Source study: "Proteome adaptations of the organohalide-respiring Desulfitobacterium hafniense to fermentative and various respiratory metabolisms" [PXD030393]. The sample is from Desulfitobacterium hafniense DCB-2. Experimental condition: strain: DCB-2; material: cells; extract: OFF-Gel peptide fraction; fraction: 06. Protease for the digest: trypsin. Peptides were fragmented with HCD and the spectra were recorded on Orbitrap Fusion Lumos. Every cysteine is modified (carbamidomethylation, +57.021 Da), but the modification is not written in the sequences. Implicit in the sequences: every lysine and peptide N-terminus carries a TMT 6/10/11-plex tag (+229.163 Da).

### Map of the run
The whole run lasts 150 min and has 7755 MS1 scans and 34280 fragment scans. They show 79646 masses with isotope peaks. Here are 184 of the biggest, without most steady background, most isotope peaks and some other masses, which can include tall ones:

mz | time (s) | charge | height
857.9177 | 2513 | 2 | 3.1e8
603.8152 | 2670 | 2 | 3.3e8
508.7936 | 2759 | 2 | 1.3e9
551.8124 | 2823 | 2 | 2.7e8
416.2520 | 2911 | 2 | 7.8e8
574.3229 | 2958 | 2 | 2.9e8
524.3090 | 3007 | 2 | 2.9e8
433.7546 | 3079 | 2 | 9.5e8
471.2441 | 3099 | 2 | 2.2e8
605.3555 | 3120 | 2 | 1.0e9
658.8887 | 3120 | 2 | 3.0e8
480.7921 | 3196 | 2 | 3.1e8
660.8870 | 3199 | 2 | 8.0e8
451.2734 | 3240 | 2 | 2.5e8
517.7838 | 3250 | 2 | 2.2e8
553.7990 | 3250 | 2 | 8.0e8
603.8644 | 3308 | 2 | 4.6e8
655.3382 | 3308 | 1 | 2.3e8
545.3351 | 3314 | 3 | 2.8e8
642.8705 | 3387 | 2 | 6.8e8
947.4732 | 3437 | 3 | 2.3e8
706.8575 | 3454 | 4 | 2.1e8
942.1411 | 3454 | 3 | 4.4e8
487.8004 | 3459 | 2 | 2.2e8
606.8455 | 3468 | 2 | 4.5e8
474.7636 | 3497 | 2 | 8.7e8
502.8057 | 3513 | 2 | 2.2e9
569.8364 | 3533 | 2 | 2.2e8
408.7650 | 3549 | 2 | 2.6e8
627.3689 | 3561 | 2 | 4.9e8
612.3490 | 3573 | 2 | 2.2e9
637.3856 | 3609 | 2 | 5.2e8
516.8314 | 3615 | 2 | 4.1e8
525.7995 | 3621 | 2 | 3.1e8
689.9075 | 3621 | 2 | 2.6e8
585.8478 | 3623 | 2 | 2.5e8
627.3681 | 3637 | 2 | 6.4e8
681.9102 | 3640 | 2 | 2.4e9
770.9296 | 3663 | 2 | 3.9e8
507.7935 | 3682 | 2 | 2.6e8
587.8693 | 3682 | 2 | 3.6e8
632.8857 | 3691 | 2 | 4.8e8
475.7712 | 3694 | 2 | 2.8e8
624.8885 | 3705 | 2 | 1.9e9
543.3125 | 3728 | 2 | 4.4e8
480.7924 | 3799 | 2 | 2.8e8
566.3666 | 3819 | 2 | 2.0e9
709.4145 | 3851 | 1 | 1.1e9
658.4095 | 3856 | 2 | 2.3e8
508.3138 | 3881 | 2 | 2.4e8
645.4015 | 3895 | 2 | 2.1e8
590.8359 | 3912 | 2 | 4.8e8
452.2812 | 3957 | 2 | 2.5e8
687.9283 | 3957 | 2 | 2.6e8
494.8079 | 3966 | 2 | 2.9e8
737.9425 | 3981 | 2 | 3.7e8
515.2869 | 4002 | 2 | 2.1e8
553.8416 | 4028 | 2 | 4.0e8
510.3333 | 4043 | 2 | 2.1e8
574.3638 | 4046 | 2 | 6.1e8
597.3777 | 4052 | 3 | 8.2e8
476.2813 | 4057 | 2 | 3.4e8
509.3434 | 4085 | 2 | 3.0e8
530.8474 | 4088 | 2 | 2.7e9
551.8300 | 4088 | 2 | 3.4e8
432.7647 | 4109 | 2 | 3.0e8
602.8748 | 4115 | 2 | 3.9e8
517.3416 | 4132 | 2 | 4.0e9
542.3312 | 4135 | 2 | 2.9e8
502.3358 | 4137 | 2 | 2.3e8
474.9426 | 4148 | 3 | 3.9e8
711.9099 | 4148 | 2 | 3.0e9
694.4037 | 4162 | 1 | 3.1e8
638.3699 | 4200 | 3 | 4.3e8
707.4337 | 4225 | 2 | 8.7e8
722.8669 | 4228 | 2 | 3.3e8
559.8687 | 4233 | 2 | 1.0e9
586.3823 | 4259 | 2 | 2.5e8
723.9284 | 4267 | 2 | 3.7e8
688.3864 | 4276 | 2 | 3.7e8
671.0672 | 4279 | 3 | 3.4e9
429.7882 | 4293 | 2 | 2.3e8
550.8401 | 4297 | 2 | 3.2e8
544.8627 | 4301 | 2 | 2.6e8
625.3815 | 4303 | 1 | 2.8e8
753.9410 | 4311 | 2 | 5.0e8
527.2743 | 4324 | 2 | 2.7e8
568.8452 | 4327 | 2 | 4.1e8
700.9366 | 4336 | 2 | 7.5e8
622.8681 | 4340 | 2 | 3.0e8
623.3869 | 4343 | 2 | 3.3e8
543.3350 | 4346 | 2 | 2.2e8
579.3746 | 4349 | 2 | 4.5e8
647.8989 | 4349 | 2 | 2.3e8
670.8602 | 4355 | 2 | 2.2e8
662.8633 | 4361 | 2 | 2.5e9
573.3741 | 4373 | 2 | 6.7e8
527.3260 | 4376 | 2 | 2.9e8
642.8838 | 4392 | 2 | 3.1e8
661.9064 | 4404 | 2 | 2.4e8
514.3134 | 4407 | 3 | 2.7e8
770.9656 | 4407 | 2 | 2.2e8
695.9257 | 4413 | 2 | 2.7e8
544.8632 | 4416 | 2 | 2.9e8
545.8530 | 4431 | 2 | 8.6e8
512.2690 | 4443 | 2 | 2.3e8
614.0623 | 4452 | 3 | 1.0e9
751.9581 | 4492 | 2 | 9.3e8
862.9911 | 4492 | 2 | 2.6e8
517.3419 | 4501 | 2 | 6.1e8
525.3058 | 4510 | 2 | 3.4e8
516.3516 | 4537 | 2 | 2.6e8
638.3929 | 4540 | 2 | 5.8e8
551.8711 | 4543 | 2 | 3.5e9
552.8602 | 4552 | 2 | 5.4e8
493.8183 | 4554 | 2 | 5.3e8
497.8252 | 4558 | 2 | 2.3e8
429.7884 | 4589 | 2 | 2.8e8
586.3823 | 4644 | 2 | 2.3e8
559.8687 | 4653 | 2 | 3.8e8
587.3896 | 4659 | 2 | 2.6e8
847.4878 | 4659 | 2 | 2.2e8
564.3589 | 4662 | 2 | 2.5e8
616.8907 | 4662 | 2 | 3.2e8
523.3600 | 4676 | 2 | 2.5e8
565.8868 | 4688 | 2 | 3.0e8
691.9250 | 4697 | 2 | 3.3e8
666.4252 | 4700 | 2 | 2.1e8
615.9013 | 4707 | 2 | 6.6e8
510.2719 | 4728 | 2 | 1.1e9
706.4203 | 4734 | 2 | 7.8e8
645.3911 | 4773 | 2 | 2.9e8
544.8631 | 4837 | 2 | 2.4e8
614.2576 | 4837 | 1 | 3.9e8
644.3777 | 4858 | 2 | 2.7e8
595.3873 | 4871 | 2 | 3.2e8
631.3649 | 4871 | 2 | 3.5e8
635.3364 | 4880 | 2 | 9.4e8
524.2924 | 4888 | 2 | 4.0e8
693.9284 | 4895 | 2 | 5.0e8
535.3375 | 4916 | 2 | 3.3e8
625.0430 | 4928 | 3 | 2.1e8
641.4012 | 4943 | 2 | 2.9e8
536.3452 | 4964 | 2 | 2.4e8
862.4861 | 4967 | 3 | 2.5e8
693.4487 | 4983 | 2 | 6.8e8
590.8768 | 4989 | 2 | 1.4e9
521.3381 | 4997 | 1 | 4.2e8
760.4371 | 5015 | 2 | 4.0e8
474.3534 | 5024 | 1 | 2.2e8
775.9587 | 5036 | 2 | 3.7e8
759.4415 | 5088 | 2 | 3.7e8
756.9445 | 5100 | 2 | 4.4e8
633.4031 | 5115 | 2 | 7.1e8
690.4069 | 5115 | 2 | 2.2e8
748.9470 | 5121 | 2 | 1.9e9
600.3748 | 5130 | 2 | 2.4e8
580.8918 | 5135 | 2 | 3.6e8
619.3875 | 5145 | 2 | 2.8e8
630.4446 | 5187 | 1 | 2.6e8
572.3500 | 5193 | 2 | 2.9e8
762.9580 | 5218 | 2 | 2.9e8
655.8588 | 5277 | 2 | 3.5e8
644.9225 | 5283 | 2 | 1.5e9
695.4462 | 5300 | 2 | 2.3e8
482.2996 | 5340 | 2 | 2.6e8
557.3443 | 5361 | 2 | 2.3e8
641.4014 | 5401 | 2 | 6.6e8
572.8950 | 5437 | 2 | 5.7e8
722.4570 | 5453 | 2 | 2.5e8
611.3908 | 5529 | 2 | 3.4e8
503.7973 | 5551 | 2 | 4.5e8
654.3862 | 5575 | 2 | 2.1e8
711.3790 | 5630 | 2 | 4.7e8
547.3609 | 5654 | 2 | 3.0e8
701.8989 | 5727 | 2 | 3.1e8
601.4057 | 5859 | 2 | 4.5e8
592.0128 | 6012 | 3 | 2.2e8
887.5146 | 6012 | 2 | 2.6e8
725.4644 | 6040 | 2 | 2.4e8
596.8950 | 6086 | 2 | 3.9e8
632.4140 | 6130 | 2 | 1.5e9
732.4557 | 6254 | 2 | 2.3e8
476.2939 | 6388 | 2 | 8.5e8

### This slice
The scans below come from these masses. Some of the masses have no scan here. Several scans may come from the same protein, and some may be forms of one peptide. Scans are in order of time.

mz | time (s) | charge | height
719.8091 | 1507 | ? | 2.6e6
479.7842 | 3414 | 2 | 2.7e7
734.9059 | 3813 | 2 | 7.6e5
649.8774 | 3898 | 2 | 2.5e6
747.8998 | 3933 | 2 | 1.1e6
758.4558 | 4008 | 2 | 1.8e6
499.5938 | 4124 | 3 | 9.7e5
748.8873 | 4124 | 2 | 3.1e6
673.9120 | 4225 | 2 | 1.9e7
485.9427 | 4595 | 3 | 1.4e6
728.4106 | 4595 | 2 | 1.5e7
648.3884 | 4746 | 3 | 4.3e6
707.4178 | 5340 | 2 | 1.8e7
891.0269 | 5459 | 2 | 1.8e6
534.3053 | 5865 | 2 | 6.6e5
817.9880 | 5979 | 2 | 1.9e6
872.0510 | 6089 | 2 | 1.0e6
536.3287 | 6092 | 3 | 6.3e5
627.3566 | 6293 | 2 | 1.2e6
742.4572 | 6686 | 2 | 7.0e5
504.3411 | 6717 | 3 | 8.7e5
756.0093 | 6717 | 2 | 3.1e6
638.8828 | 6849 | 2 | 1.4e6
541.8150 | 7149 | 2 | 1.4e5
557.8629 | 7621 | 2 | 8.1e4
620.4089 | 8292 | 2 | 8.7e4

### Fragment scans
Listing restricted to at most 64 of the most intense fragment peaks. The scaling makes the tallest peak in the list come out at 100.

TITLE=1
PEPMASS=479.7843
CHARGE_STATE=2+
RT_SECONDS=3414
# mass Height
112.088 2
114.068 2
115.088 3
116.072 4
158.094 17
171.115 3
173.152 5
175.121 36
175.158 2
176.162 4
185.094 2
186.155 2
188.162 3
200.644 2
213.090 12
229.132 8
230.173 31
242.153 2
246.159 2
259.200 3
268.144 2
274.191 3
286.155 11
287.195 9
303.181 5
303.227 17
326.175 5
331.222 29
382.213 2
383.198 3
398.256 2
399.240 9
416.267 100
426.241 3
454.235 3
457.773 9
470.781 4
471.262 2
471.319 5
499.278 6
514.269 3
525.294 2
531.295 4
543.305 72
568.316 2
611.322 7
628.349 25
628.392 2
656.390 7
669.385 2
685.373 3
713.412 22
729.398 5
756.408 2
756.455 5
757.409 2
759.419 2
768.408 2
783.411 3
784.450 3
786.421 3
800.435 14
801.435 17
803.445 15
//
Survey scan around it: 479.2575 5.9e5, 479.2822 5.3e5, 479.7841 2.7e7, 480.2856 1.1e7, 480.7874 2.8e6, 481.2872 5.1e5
What it could be:
#1 TPDLGAR	99%
Source protein: Cysteine-rich domain-containing protein (Dhaf_3259, B8G1M5)
Assigned peaks: 175.121 = y1; 246.159 = y2; 303.181 = y3; 416.267 = y4; 531.295 = y5; 628.349 = y6; 331.222 = b1; 543.305 = b3; 656.390 = b4; 713.412 = b5; 784.450 = b6; 158.094 = y1-NH3; 229.132 = y2-NH3; 286.155 = y3-NH3; 398.256 = y4-H2O; 399.240 = y4-NH3; 514.269 = y5-NH3; 611.322 = y6-NH3; 525.294 = b3-H2O; 303.227 = a1; 628.392 = a4; 756.455 = a6; 470.781 = precursor-H2O²⁺; 171.115 = int LG; 185.094 = int PD-CO; 213.090 = int PD; 242.153 = int LGA; 326.175 = int PDL; 383.198 = int PDLG; 454.235 = int PDLGA; 112.088 = Imm-R-NH3; 230.173 = cleaved tag

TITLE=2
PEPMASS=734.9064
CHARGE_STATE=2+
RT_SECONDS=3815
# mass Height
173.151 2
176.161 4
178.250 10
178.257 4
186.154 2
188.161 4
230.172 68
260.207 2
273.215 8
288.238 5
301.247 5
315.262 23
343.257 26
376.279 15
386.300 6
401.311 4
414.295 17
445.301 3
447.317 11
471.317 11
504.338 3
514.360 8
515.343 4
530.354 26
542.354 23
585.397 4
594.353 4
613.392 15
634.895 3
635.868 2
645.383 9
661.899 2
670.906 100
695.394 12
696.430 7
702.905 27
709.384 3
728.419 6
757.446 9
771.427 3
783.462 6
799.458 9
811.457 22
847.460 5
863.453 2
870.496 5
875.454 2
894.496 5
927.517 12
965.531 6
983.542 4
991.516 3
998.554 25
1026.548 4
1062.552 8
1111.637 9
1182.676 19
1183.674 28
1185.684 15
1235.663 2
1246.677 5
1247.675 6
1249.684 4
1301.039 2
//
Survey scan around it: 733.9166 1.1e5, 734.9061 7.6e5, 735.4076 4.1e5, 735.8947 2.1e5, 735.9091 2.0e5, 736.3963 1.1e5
What it could be:
#1 LAGAAM(ox)DM(ox)AK	99%
Source protein: Beta-lactamase domain protein (Dhaf_1748, B8FPY0)
Assigned peaks: 376.279 = y1; 447.317 = y2; 594.353 = y3; 709.384 = y4; 343.257 = b1; 414.295 = b2; 471.317 = b3; 542.354 = b4; 613.392 = b5; 875.454 = b7; 530.354 = y3-CH4SO; 645.383 = y4-CH4SO; 863.453 = y6-CH4SO; 991.516 = y8-CH4SO; 1062.552 = y9-CH4SO; 696.430 = b6-CH4SO; 811.457 = b7-CH4SO; 315.262 = a1; 386.300 = a2; 514.360 = a4; 585.397 = a5; 847.460 = a7; 702.905 = precursor-CH4SO²⁺; 230.172 = cleaved tag

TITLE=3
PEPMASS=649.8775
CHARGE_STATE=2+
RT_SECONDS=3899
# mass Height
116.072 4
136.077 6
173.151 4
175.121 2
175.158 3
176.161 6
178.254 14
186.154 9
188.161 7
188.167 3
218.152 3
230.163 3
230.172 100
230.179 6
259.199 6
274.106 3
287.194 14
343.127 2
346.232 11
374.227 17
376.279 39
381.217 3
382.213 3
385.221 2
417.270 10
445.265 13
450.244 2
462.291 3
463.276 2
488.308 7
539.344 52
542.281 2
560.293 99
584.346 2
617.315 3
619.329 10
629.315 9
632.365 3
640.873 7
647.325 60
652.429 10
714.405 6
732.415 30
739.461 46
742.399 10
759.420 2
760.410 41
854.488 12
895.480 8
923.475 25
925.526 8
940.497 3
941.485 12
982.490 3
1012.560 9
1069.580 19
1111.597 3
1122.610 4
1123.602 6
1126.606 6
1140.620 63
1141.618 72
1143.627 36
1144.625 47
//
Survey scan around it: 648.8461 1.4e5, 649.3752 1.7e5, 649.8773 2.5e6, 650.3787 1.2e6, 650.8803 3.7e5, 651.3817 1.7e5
What it could be:
#1 GSADSIYK	99%
Source protein: Spermatogenesis-associated protein 20-like TRX domain-containing protein (Dhaf_3335, B8G2K3)
Assigned peaks: 376.279 = y1; 539.344 = y2; 652.429 = y3; 739.461 = y4; 854.488 = y5; 925.526 = y6; 1012.560 = y7; 287.194 = b1; 374.227 = b2; 445.265 = b3; 560.293 = b4; 647.325 = b5; 760.410 = b6; 923.475 = b7; 542.281 = b4-H2O; 629.315 = b5-H2O; 742.399 = b6-H2O; 259.199 = a1; 346.232 = a2; 417.270 = a3; 619.329 = a5; 732.415 = a6; 895.480 = a7; 640.873 = precursor-H2O²⁺; 274.106 = int SAD; 136.077 = Imm-Y; 230.172 = cleaved tag

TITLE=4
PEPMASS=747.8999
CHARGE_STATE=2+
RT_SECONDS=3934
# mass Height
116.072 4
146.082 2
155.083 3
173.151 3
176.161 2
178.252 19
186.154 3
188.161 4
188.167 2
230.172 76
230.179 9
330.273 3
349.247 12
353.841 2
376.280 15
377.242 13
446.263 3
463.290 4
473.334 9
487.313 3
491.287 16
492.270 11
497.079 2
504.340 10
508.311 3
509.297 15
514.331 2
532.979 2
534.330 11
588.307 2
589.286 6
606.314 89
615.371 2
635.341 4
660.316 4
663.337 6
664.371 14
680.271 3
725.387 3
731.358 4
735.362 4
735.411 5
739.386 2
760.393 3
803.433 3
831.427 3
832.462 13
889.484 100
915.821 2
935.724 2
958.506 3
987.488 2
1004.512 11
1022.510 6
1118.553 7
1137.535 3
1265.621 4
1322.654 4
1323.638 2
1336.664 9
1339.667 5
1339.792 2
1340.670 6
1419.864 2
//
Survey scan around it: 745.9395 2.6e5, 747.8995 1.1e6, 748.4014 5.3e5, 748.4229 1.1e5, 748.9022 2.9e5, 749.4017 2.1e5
What it could be:
#1 FNN(deam)GPACQK	99%
Source protein: Glyceraldehyde-3-phosphate dehydrogenase (Dhaf_2781, B8FX86)
Assigned peaks: 376.280 = y1; 504.340 = y2; 664.371 = y3; 735.411 = y4; 832.462 = y5; 889.484 = y6; 1004.512 = y7; 1118.553 = y8; 377.242 = b1; 491.287 = b2; 606.314 = b3; 663.337 = b4; 760.393 = b5; 831.427 = b6; 487.313 = y2-NH3; 987.488 = y7-NH3; 588.307 = b3-H2O; 589.286 = b3-NH3; 349.247 = a1; 463.290 = a2; 635.341 = a4; 803.433 = a6; 739.386 = precursor-NH3²⁺; 155.083 = int GP; 230.172 = cleaved tag

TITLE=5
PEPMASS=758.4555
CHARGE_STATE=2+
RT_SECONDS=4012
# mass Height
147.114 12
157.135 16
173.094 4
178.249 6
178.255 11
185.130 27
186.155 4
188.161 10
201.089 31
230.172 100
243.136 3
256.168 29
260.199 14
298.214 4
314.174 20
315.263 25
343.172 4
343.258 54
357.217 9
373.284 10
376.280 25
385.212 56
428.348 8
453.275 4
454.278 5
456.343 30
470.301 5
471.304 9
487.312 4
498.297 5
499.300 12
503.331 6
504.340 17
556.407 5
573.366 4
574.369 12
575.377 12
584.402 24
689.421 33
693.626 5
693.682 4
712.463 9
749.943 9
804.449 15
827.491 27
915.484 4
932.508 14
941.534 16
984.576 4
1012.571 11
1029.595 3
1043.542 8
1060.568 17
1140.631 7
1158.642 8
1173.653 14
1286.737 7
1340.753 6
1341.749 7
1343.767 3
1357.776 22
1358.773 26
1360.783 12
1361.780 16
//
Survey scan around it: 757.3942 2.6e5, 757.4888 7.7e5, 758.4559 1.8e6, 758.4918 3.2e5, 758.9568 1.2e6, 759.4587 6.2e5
What it could be:
#1 LIQQDNAQK	99%
Source protein: Recombinase RmuC (Dhaf_3231, B8G1J7)
Assigned peaks: 376.280 = y1; 504.340 = y2; 575.377 = y3; 689.421 = y4; 804.449 = y5; 932.508 = y6; 1060.568 = y7; 1173.653 = y8; 343.258 = b1; 456.343 = b2; 584.402 = b3; 712.463 = b4; 827.491 = b5; 941.534 = b6; 1012.571 = b7; 1140.631 = b8; 487.312 = y2-NH3; 915.484 = y6-NH3; 1043.542 = y7-NH3; 315.263 = a1; 428.348 = a2; 556.407 = a3; 984.576 = a7; 749.943 = precursor-NH3²⁺; 230.172 = cleaved tag

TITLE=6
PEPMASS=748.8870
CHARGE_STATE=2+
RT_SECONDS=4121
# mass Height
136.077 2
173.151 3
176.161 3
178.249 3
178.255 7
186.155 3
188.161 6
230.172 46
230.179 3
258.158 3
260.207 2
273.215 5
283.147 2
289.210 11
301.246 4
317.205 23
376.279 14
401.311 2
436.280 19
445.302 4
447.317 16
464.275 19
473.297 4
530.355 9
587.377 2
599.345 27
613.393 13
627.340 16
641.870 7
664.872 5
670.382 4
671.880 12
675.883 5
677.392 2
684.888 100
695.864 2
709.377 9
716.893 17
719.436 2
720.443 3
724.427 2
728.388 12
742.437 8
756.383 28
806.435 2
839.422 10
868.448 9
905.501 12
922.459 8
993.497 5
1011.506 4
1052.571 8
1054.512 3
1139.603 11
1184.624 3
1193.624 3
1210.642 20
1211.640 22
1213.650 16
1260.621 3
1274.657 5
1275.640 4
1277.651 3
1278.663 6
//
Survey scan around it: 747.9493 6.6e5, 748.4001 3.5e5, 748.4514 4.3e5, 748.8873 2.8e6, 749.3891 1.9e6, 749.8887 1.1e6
What it could be:
#1 SFYEM(ox)M(ox)AK	99%
Source protein: Ribonucleoside-diphosphate reductase (Dhaf_0267, B8G0R6)
Assigned peaks: 376.279 = y1; 447.317 = y2; 317.205 = b1; 464.275 = b2; 627.340 = b3; 756.383 = b4; 530.355 = y3-CH4SO; 677.392 = y4-CH4SO; 806.435 = y5-CH4SO; 839.422 = b5-CH4SO; 289.210 = a1; 436.280 = a2; 599.345 = a3; 728.388 = a4; 716.893 = precursor-CH4SO²⁺; 136.077 = Imm-Y; 230.172 = cleaved tag

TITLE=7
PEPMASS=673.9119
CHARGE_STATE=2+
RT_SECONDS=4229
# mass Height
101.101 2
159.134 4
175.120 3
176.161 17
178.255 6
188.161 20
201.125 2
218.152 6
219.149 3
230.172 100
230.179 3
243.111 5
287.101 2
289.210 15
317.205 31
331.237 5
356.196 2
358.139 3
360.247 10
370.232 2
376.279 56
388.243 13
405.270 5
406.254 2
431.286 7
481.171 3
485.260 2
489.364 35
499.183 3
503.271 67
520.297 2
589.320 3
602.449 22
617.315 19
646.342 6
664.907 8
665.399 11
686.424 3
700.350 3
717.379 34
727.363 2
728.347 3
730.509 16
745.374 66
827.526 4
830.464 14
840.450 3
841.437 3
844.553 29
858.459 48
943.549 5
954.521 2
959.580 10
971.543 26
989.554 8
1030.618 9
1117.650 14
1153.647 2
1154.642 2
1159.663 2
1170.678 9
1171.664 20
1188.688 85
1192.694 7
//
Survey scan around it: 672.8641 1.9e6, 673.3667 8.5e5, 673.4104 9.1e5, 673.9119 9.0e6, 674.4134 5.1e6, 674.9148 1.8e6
What it could be:
#1 SADNGALLK	99%
Source protein: Dihydropteroate synthase DHPS (Dhaf_0722, B8FW00)
Assigned peaks: 376.279 = y1; 489.364 = y2; 602.449 = y3; 730.509 = y5; 844.553 = y6; 959.580 = y7; 1030.618 = y8; 317.205 = b1; 388.243 = b2; 503.271 = b3; 617.315 = b4; 745.374 = b6; 858.459 = b7; 971.543 = b8; 827.526 = y6-NH3; 370.232 = b2-H2O; 485.260 = b3-H2O; 727.363 = b6-H2O; 728.347 = b6-NH3; 840.450 = b7-H2O; 841.437 = b7-NH3; 954.521 = b8-NH3; 289.210 = a1; 360.247 = a2; 589.320 = a4; 717.379 = a6; 830.464 = a7; 943.549 = a8; 664.907 = precursor-H2O²⁺; 665.399 = precursor-NH3²⁺; 243.111 = int NGA; 287.101 = int DNG; 356.196 = int NGAL; 358.139 = int ADNG; 230.172 = cleaved tag

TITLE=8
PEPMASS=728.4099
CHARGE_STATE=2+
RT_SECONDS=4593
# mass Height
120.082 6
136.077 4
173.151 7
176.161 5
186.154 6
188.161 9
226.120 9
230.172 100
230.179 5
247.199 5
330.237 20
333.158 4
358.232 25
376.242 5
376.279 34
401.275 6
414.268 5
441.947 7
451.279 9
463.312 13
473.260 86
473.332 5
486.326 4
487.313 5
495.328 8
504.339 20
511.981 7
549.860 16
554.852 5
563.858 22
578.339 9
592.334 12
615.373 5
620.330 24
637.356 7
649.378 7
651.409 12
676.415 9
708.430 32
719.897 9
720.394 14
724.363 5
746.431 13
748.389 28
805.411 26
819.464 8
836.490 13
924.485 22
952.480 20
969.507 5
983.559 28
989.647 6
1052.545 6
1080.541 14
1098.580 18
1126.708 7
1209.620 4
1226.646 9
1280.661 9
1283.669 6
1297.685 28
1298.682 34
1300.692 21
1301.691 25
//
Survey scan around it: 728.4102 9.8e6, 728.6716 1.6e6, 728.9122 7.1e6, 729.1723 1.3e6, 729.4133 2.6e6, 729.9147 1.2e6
What it could be:
#1 QDFQGFQK	99%
Source protein: Ribonucleoside-diphosphate reductase (Dhaf_0267, B8G0R6)
Assigned peaks: 376.279 = y1; 504.339 = y2; 651.409 = y3; 708.430 = y4; 836.490 = y5; 983.559 = y6; 1098.580 = y7; 358.232 = b1; 473.260 = b2; 620.330 = b3; 748.389 = b4; 805.411 = b5; 952.480 = b6; 1080.541 = b7; 486.326 = y2-H2O; 487.313 = y2-NH3; 819.464 = y5-NH3; 330.237 = a1; 592.334 = a3; 720.394 = a4; 924.485 = a6; 1052.545 = a7; 719.897 = precursor-NH3²⁺; 333.158 = int FQG; 120.082 = Imm-F; 230.172 = cleaved tag

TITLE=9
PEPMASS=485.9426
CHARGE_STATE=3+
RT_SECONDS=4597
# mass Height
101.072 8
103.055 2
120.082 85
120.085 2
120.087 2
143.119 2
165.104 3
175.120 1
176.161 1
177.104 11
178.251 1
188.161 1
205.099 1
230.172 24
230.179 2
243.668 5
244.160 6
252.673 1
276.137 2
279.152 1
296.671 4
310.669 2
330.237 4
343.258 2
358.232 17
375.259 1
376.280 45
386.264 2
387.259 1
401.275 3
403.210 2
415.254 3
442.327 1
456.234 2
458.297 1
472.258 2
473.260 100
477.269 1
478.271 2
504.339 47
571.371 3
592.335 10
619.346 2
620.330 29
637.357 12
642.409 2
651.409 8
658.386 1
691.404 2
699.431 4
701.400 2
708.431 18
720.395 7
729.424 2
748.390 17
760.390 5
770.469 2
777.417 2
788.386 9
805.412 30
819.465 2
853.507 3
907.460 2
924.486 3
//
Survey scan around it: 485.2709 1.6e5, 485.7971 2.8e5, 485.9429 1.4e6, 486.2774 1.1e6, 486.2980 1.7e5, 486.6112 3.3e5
Same neutral mass as scan 8, at another charge and at about the same time. The peaks in common include that scan's b2, b3, b4, b5, y1, y2, y3 and y4.
What it could be:
#1 QDFQGFQK	99%
Source protein: Ribonucleoside-diphosphate reductase (Dhaf_0267, B8G0R6)
Assigned peaks: 376.280 = y1; 504.339 = y2; 252.673 = y2²⁺; 651.409 = y3; 708.431 = y4; 358.232 = b1; 473.260 = b2; 620.330 = b3; 748.390 = b4; 805.412 = b5; 244.160 = y2-NH3²⁺; 691.404 = y4-NH3; 819.465 = y5-NH3; 456.234 = b2-NH3; 788.386 = b5-NH3; 330.237 = a1; 592.335 = a3; 720.395 = a4; 777.417 = a5; 177.104 = int GF-CO; 205.099 = int GF; 276.137 = int FQ; 101.072 = Imm-Q; 120.082 = Imm-F; 230.172 = cleaved tag

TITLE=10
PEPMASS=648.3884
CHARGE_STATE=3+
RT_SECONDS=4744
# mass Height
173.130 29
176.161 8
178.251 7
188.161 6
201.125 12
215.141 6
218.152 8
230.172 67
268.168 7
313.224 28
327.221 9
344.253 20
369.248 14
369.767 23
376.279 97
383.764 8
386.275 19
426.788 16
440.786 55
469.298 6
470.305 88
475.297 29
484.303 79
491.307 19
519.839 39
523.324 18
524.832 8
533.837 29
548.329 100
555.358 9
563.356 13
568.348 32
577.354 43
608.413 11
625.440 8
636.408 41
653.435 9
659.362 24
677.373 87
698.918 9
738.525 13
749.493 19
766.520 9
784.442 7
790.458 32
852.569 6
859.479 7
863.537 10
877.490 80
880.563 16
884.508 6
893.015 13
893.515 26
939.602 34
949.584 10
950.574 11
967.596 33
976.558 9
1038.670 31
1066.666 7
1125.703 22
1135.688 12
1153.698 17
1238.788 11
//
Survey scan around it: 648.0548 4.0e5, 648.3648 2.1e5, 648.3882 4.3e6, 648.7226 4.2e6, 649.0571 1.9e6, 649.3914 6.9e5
What it could be:
#1 RPGLINSVSLEGDK	99%
Source protein: Dihydropteroate synthase DHPS (Dhaf_0722, B8FW00)
Assigned peaks: 376.279 = y1; 491.307 = y2; 548.329 = y3; 677.373 = y4; 790.458 = y5; 877.490 = y6; 976.558 = y7; 386.275 = b1; 653.435 = b4; 327.221 = b4²⁺; 766.520 = b5; 383.764 = b5²⁺; 880.563 = b6; 440.786 = b6²⁺; 967.596 = b7; 484.303 = b7²⁺; 1066.666 = b8; 533.837 = b8²⁺; 1153.698 = b9; 577.354 = b9²⁺; 784.442 = b13²⁺; 659.362 = y4-H2O; 859.479 = y6-H2O; 523.324 = b3-NH3; 636.408 = b4-NH3; 749.493 = b5-NH3; 863.537 = b6-NH3; 949.584 = b7-H2O; 950.574 = b7-NH3; 475.297 = b7-H2O²⁺; 524.832 = b8-H2O²⁺; 1135.688 = b9-H2O; 568.348 = b9-H2O²⁺; 625.440 = a4; 738.525 = a5; 852.569 = a6; 939.602 = a7; 1038.670 = a8; 1125.703 = a9; 173.130 = int SL-CO; 201.125 = int SL; 268.168 = int PGL; 230.172 = cleaved tag

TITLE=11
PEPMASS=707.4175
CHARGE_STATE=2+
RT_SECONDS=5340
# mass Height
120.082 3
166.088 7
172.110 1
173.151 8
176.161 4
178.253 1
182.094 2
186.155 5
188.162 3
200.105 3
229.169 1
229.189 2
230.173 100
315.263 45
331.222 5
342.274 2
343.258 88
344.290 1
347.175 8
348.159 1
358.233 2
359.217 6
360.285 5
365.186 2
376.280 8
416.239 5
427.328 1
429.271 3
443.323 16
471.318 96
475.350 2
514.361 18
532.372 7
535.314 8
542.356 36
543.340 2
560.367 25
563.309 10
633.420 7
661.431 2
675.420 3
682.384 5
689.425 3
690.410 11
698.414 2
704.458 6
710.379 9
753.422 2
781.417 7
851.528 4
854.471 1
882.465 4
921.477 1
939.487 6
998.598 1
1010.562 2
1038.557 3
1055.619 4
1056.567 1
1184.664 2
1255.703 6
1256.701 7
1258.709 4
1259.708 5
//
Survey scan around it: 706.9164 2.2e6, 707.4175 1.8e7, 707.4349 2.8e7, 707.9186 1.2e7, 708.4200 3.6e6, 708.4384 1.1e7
What it could be:
#1 EGFFATGVK	99%
Source protein: Ribonucleoside-diphosphate reductase (Dhaf_0267, B8G0R6)
Assigned peaks: 376.280 = y1; 475.350 = y2; 532.372 = y3; 633.420 = y4; 704.458 = y5; 851.528 = y6; 998.598 = y7; 1055.619 = y8; 359.217 = b1; 416.239 = b2; 563.309 = b3; 710.379 = b4; 781.417 = b5; 882.465 = b6; 939.487 = b7; 1038.557 = b8; 514.361 = y3-H2O; 921.477 = b7-H2O; 331.222 = a1; 535.314 = a3; 682.384 = a4; 753.422 = a5; 854.471 = a6; 1010.562 = a8; 698.414 = precursor-H2O²⁺; 120.082 = Imm-F; 230.173 = cleaved tag

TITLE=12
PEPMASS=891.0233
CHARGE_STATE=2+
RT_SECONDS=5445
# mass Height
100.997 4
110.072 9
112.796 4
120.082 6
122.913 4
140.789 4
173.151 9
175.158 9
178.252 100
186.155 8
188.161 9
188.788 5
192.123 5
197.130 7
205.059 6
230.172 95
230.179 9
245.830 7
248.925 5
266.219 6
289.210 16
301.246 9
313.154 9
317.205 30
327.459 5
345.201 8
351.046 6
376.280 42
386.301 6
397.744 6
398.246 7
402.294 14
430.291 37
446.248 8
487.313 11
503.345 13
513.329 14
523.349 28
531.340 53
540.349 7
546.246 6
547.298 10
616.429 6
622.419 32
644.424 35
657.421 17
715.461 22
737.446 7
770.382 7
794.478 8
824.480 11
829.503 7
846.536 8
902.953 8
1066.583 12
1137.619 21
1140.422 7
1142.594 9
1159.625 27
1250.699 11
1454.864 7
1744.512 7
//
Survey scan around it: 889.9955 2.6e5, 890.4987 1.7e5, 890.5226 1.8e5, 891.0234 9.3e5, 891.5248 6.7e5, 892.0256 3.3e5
What it could be:
#1 SLTIANQSDVFK	99%
Source protein: Adenylate cyclase (Dhaf_2542, B8FUF5)
Assigned peaks: 376.280 = y1; 523.349 = y2; 622.419 = y3; 737.446 = y4; 824.480 = y5; 1066.583 = y7; 1137.619 = y8; 1250.699 = y9; 317.205 = b1; 430.291 = b2; 531.340 = b3; 644.424 = b4; 715.461 = b5; 829.503 = b6; 1159.625 = b9; 513.329 = b3-H2O; 1142.594 = b9-NH3; 289.210 = a1; 402.294 = a2; 503.345 = a3; 616.429 = a4; 120.082 = Imm-F; 230.172 = cleaved tag

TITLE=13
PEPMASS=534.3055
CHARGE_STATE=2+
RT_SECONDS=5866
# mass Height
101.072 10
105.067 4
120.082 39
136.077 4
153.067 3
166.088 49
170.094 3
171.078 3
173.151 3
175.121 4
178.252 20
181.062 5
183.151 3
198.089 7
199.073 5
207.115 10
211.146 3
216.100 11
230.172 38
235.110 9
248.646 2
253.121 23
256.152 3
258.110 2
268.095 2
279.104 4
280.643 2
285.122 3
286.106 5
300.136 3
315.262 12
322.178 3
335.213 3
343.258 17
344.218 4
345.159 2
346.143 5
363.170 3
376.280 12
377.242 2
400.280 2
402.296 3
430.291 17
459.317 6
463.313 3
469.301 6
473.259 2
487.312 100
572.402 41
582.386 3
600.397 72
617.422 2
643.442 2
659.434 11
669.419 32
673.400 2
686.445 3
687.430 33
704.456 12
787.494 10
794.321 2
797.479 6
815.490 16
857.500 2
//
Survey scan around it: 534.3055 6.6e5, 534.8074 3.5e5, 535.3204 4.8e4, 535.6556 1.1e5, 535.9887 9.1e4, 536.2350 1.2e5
What it could be:
#1 LSGLSQSF	99%
Source protein: Transcriptional regulator, XRE family (Dhaf_1696, B8FPS8)
Assigned peaks: 166.088 = y1; 253.121 = y2; 343.258 = b1; 430.291 = b2; 487.312 = b3; 600.397 = b4; 687.430 = b5; 815.490 = b6; 235.110 = y2-H2O; 363.170 = y3-H2O; 469.301 = b3-H2O; 582.386 = b4-H2O; 669.419 = b5-H2O; 797.479 = b6-H2O; 315.262 = a1; 402.296 = a2; 459.317 = a3; 572.402 = a4; 659.434 = a5; 787.494 = a6; 198.089 = int SQ-H2O; 216.100 = int SQ; 101.072 = Imm-Q; 120.082 = Imm-F; 230.172 = cleaved tag

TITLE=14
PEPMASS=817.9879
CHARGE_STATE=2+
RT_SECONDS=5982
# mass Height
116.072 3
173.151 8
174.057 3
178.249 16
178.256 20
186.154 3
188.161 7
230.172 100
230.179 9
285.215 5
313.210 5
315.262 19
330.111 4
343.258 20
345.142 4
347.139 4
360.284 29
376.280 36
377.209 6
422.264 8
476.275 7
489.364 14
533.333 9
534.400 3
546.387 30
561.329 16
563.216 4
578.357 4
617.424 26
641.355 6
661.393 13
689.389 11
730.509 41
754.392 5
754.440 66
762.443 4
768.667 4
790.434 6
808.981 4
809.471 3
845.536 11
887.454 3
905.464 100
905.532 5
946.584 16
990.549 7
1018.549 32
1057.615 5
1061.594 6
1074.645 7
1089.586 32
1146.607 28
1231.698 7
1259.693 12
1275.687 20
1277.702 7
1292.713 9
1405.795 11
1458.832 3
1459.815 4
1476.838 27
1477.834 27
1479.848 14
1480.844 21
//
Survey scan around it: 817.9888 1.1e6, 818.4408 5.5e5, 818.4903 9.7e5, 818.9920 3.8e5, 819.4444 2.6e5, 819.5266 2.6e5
What it could be:
#1 LW(diox)QTDLAGLK	90%
Source protein: Ribonucleoside-diphosphate reductase (Dhaf_0267, B8G0R6)
Assigned peaks: 376.280 = y1; 489.364 = y2; 546.387 = y3; 617.424 = y4; 730.509 = y5; 845.536 = y6; 946.584 = y7; 1074.645 = y8; 1292.713 = y9; 343.258 = b1; 561.329 = b2; 689.389 = b3; 790.434 = b4; 905.464 = b5; 1018.549 = b6; 1089.586 = b7; 1146.607 = b8; 1259.693 = b9; 1057.615 = y8-NH3; 1275.687 = y9-NH3; 887.454 = b5-H2O; 315.262 = a1; 533.333 = a2; 661.393 = a3; 762.443 = a4; 990.549 = a6; 1061.594 = a7; 1231.698 = a9; 808.981 = precursor-H2O²⁺; 809.471 = precursor-NH3²⁺; 345.142 = int QTD; 347.139 = int W(diox)Q; 563.216 = int W(diox)QTD; 230.172 = cleaved tag

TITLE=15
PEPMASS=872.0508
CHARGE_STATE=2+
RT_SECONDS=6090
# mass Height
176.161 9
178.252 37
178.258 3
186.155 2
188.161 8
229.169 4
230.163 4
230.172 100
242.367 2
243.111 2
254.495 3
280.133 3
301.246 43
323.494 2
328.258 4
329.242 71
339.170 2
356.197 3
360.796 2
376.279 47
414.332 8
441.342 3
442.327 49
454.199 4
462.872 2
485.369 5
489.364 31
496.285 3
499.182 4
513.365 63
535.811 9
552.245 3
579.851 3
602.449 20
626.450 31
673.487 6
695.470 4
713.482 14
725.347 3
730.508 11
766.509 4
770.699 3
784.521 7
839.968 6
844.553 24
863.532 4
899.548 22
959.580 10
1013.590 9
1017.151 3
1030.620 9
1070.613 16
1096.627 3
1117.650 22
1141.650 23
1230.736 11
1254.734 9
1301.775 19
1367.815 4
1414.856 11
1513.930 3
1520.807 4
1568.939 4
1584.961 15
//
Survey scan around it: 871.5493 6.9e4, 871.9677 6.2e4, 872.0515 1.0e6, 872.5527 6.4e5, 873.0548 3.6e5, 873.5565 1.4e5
Relative to scan 7, this peptide measures about 396.28 Da heavier. Shared peaks include scan 7's y1, y2, y3, y5, y6, y7 and y8. Moved by the same mass: scan 7's b1 to 713.482 (b5 here), b2 to 784.521 (b6 here), b3 to 899.548 (b7 here), b4 to 1013.590 (b8 here), b6 to 1141.650 (b10 here).
What it could be:
#1 VIALSADNGALLK	99%
Source protein: Dihydropteroate synthase DHPS (Dhaf_0722, B8FW00)
Assigned peaks: 376.279 = y1; 489.364 = y2; 602.449 = y3; 673.487 = y4; 730.508 = y5; 844.553 = y6; 959.580 = y7; 1030.620 = y8; 1117.650 = y9; 1230.736 = y10; 1301.775 = y11; 1414.856 = y12; 329.242 = b1; 442.327 = b2; 513.365 = b3; 626.450 = b4; 713.482 = b5; 784.521 = b6; 899.548 = b7; 1013.590 = b8; 1070.613 = b9; 1141.650 = b10; 1254.734 = b11; 1367.815 = b12; 695.470 = b5-H2O; 766.509 = b6-H2O; 301.246 = a1; 414.332 = a2; 485.369 = a3; 863.532 = precursor-NH3²⁺; 243.111 = int NGA; 356.197 = int NGAL; 230.172 = cleaved tag

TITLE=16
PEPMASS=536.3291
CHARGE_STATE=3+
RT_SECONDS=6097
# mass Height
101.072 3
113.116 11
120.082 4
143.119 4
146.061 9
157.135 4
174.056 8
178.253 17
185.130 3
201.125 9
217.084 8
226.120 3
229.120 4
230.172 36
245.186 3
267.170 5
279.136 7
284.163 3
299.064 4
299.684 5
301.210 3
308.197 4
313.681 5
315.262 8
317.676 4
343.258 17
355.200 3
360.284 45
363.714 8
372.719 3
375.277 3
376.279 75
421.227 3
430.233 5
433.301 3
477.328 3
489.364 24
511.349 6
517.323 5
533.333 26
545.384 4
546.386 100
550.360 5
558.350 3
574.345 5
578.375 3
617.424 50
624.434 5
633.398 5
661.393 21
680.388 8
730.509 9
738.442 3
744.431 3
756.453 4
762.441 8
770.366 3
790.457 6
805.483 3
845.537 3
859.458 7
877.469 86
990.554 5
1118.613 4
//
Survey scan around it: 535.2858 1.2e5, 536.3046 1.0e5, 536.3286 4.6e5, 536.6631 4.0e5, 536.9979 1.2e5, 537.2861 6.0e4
Against scan 14, the neutral mass is about 28.00 Da lighter. Recurring here: that scan's b1, y1, y2, y3, y4, y5 and y6. Shifted by that mass: scan 14's b2 to 533.333, b3 to 661.393, b4 to 762.441, b5 to 877.469, b6 to 990.554.
What it could be:
#1 LW(kyn)QTDLAGLK	90%
Source protein: Ribonucleoside-diphosphate reductase (Dhaf_0267, B8G0R6)
Assigned peaks: 376.279 = y1; 489.364 = y2; 245.186 = y2²⁺; 546.386 = y3; 617.424 = y4; 730.509 = y5; 845.537 = y6; 343.258 = b1; 533.333 = b2; 661.393 = b3; 762.441 = b4; 877.469 = b5; 990.554 = b6; 1118.613 = b8; 744.431 = b4-H2O; 859.458 = b5-H2O; 315.262 = a1; 633.398 = a3; 157.135 = int LA-CO; 185.130 = int LA; 201.125 = int DL-CO; 217.084 = int TD; 229.120 = int DL; 101.072 = Imm-Q; 230.172 = cleaved tag

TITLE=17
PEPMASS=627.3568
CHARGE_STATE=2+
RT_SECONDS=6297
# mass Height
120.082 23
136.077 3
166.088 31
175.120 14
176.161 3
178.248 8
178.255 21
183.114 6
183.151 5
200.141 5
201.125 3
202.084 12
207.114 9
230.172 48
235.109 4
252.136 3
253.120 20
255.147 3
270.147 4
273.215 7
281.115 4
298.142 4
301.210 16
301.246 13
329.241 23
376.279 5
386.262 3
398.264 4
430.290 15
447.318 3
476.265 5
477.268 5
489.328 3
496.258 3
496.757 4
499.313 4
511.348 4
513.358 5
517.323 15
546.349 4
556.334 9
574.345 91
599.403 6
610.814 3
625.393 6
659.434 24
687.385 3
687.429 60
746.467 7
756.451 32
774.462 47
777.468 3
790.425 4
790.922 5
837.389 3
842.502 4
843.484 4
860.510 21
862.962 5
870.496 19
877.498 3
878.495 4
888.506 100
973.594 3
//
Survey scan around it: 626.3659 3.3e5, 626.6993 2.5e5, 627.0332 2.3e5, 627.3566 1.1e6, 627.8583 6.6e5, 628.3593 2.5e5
What it could be:
#1 VTSGLSNISF	99%
Source protein: Dihydropteroate synthase DHPS (Dhaf_0722, B8FW00)
Assigned peaks: 166.088 = y1; 253.120 = y2; 329.241 = b1; 430.290 = b2; 517.323 = b3; 574.345 = b4; 687.429 = b5; 774.462 = b6; 888.506 = b7; 235.109 = y2-H2O; 499.313 = b3-H2O; 556.334 = b4-H2O; 756.451 = b6-H2O; 870.496 = b7-H2O; 301.246 = a1; 489.328 = a3; 546.349 = a4; 659.434 = a5; 746.467 = a6; 860.510 = a7; 183.114 = int LS-H2O; 201.125 = int LS; 202.084 = int SN; 120.082 = Imm-F; 230.172 = cleaved tag

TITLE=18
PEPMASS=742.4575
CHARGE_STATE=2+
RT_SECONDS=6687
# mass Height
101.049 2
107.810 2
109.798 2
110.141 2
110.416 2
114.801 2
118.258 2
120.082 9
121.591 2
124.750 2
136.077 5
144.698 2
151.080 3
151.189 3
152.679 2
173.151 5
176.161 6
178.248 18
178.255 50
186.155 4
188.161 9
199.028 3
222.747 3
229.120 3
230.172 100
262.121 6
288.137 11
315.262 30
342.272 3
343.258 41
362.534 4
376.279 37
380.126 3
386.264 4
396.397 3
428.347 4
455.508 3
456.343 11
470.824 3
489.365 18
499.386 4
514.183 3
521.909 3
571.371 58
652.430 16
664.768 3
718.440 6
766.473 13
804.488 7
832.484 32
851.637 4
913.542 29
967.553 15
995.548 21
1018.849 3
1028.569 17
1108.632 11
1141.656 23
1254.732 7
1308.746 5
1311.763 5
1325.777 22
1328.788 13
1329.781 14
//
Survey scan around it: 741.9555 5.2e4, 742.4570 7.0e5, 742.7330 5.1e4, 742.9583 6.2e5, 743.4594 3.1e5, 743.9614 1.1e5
What it could be:
#1 ILDFNYLK	99%
Source protein: Transposase (Dhaf_1931, B8FR56)
Assigned peaks: 376.279 = y1; 489.365 = y2; 652.430 = y3; 766.473 = y4; 913.542 = y5; 1028.569 = y6; 1141.656 = y7; 343.258 = b1; 456.343 = b2; 571.371 = b3; 718.440 = b4; 832.484 = b5; 995.548 = b6; 1108.632 = b7; 315.262 = a1; 428.347 = a2; 804.488 = a5; 967.553 = a6; 229.120 = int LD; 262.121 = int FN; 120.082 = Imm-F; 136.077 = Imm-Y; 230.172 = cleaved tag

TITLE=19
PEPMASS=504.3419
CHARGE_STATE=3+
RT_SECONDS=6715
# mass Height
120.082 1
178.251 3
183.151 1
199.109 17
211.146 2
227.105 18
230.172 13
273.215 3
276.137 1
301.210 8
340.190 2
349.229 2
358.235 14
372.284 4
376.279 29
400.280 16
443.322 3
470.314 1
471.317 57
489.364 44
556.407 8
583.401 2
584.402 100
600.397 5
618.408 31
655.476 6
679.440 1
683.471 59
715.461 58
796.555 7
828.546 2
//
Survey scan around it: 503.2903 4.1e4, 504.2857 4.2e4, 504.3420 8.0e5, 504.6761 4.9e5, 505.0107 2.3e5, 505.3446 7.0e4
What it could be:
#1 AVALVLPELK	99%
Source protein: Glyceraldehyde-3-phosphate dehydrogenase (Dhaf_2781, B8FX86)
Assigned peaks: 376.279 = y1; 489.364 = y2; 618.408 = y3; 715.461 = y4; 358.235 = y4²⁺; 828.546 = y5; 301.210 = b1; 400.280 = b2; 471.317 = b3; 584.402 = b4; 683.471 = b5; 796.555 = b6; 600.397 = y3-H2O; 349.229 = y4-H2O²⁺; 273.215 = a1; 372.284 = a2; 443.322 = a3; 556.407 = a4; 655.476 = a5; 183.151 = int LP-CO; 199.109 = int PE-CO; 211.146 = int LP; 227.105 = int PE; 340.190 = int LPE; 230.172 = cleaved tag

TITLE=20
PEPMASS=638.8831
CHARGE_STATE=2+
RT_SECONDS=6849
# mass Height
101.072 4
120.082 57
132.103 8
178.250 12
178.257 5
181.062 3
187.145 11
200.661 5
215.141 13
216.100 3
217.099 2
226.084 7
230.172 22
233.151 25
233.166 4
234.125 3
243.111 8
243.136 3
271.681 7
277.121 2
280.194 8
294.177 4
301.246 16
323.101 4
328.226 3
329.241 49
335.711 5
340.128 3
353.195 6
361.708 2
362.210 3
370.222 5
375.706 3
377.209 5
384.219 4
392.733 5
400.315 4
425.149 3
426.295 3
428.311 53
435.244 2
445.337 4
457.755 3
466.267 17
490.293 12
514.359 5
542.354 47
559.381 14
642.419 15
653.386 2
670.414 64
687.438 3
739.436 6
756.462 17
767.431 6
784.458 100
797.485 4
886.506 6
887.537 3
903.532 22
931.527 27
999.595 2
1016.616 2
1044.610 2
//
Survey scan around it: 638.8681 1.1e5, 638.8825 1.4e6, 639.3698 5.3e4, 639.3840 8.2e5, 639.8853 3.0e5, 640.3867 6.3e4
What it could be:
#1 VVNQNFLTL	99%
Source protein: Dihydropteroate synthase DHPS (Dhaf_0722, B8FW00)
Assigned peaks: 132.103 = y1; 233.151 = y2; 329.241 = b1; 428.311 = b2; 542.354 = b3; 670.414 = b4; 784.458 = b5; 931.527 = b6; 1044.610 = b7; 215.141 = y2-H2O; 328.226 = y3-H2O; 653.386 = b4-NH3; 767.431 = b5-NH3; 301.246 = a1; 400.315 = a2; 514.359 = a3; 642.419 = a4; 756.462 = a5; 903.532 = a6; 1016.616 = a7; 243.111 = int NQ; 362.210 = int FLT; 101.072 = Imm-Q; 120.082 = Imm-F; 230.172 = cleaved tag

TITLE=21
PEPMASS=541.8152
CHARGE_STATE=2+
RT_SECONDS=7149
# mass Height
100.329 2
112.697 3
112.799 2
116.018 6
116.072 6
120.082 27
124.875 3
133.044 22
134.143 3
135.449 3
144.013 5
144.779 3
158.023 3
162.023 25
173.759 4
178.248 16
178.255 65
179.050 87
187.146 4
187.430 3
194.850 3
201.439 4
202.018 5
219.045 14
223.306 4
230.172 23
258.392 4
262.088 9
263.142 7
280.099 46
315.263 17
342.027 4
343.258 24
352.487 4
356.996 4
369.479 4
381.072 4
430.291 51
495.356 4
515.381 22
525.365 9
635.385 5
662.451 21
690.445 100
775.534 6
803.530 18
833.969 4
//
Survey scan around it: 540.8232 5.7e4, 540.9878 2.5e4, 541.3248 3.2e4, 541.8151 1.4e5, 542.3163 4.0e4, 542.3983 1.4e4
What it could be:
#1 ISLFITC	95%
Source protein: Cysteine-rich domain-containing protein (Dhaf_3259, B8G1M5)
Assigned peaks: 179.050 = y1; 280.099 = y2; 343.258 = b1; 430.291 = b2; 690.445 = b4; 803.530 = b5; 262.088 = y2-H2O; 525.365 = b3-H2O; 315.263 = a1; 515.381 = a3; 662.451 = a4; 775.534 = a5; 120.082 = Imm-F; 133.044 = Imm-C(cam); 230.172 = cleaved tag

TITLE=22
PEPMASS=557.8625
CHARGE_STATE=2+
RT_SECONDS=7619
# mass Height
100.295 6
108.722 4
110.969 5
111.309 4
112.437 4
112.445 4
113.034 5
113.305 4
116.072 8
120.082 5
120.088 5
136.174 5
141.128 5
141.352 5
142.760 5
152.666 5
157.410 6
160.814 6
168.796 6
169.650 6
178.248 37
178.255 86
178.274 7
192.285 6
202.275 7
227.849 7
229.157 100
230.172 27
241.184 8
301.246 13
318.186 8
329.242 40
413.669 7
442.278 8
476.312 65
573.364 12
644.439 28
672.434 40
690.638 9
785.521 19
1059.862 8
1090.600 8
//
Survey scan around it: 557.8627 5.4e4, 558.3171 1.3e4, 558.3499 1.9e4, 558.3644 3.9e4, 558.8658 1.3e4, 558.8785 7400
What it could be:
#1 VFPVLTPL	98%
Source protein: Polyphosphate kinase (ppk, B8FS05)
Assigned peaks: 229.157 = y2; 329.242 = b1; 476.312 = b2; 573.364 = b3; 672.434 = b4; 785.521 = b5; 301.246 = a1; 644.439 = a4; 120.082 = Imm-F; 230.172 = cleaved tag

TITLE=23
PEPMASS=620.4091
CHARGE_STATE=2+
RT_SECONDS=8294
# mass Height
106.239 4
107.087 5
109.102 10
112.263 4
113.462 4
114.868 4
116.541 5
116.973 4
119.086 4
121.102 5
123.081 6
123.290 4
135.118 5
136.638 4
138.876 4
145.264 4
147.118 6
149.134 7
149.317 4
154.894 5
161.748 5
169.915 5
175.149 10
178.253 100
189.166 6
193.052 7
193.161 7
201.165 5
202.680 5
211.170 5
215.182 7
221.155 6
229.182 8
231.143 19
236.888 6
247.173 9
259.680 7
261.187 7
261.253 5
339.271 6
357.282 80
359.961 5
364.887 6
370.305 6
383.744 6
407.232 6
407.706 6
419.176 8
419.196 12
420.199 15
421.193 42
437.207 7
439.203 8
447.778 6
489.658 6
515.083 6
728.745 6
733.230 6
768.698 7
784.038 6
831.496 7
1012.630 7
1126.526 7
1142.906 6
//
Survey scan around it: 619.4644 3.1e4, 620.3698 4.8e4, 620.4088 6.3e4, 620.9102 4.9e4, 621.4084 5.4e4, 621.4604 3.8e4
What it could be: unidentified

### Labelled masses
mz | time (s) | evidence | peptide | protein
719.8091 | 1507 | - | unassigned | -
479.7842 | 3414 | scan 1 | TPDLGAR | Cysteine-rich domain-containing protein (B8G1M5)
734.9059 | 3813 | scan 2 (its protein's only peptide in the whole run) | LAGAAM(ox)DM(ox)AK | Beta-lactamase domain protein (B8FPY0) (rests on one peptide)
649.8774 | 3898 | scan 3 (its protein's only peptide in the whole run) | GSADSIYK | Spermatogenesis-associated protein 20-like TRX domain-containing protein (B8G2K3) (rests on one peptide)
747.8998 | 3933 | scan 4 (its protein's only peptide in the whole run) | FNN(deam)GPACQK | Glyceraldehyde-3-phosphate dehydrogenase (B8FX86) (rests on one peptide)
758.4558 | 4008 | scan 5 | LIQQDNAQK | Recombinase RmuC (B8G1J7)
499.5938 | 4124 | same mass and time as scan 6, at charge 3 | SFYEM(ox)M(ox)AK | Ribonucleoside-diphosphate reductase (B8G0R6)
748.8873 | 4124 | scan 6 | SFYEM(ox)M(ox)AK | Ribonucleoside-diphosphate reductase (B8G0R6)
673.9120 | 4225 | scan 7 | SADNGALLK | Dihydropteroate synthase DHPS (B8FW00)
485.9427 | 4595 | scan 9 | QDFQGFQK | Ribonucleoside-diphosphate reductase (B8G0R6)
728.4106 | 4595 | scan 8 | QDFQGFQK | Ribonucleoside-diphosphate reductase (B8G0R6)
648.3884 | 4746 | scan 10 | RPGLINSVSLEGDK | Dihydropteroate synthase DHPS (B8FW00)
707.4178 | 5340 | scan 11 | EGFFATGVK | Ribonucleoside-diphosphate reductase (B8G0R6)
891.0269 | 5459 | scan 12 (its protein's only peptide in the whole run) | SLTIANQSDVFK | Adenylate cyclase (B8FUF5) (rests on one peptide)
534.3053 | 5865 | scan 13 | LSGLSQSF | Transcriptional regulator, XRE family (B8FPS8)
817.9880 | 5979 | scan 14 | LW(diox)QTDLAGLK | Ribonucleoside-diphosphate reductase (B8G0R6)
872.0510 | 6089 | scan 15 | VIALSADNGALLK | Dihydropteroate synthase DHPS (B8FW00)
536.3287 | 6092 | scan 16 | LW(kyn)QTDLAGLK | Ribonucleoside-diphosphate reductase (B8G0R6)
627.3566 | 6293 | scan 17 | VTSGLSNISF | Dihydropteroate synthase DHPS (B8FW00)
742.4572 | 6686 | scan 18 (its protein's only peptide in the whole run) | ILDFNYLK | Transposase (B8FR56) (rests on one peptide)
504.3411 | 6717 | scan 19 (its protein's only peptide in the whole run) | AVALVLPELK | Glyceraldehyde-3-phosphate dehydrogenase (B8FX86) (rests on one peptide)
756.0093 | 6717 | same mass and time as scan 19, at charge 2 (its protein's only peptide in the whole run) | AVALVLPELK | Glyceraldehyde-3-phosphate dehydrogenase (B8FX86) (rests on one peptide)
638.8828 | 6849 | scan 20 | VVNQNFLTL | Dihydropteroate synthase DHPS (B8FW00)
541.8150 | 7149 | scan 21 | ISLFITC | Cysteine-rich domain-containing protein (B8G1M5)
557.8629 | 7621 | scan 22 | VFPVLTPL | ppk
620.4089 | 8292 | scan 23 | unassigned | -

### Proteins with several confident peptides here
- Scans 1 and 21: 2 peptides of Cysteine-rich domain-containing protein (Dhaf_3259, B8G1M5). These scans cover residues 3-9 and 121-127 of its 240 residues.
- Scans 4 and 19: 2 peptides of Glyceraldehyde-3-phosphate dehydrogenase (Dhaf_2781, B8FX86). These scans cover residues 100-108 and 215-224 of its 334 residues.
- Scans 6, 8, 9, 11, 14 and 16: 4 peptides of Ribonucleoside-diphosphate reductase (Dhaf_0267, B8G0R6). These scans cover residues 71-78, 322-330, 443-450 and 519-528 of its 1153 residues.
- Scans 7, 10, 15, 17 and 20: 5 peptides of Dihydropteroate synthase DHPS (Dhaf_0722, B8FW00). These scans cover residues 91-104, 163-175, 192-201 and 208-216 of its 269 residues.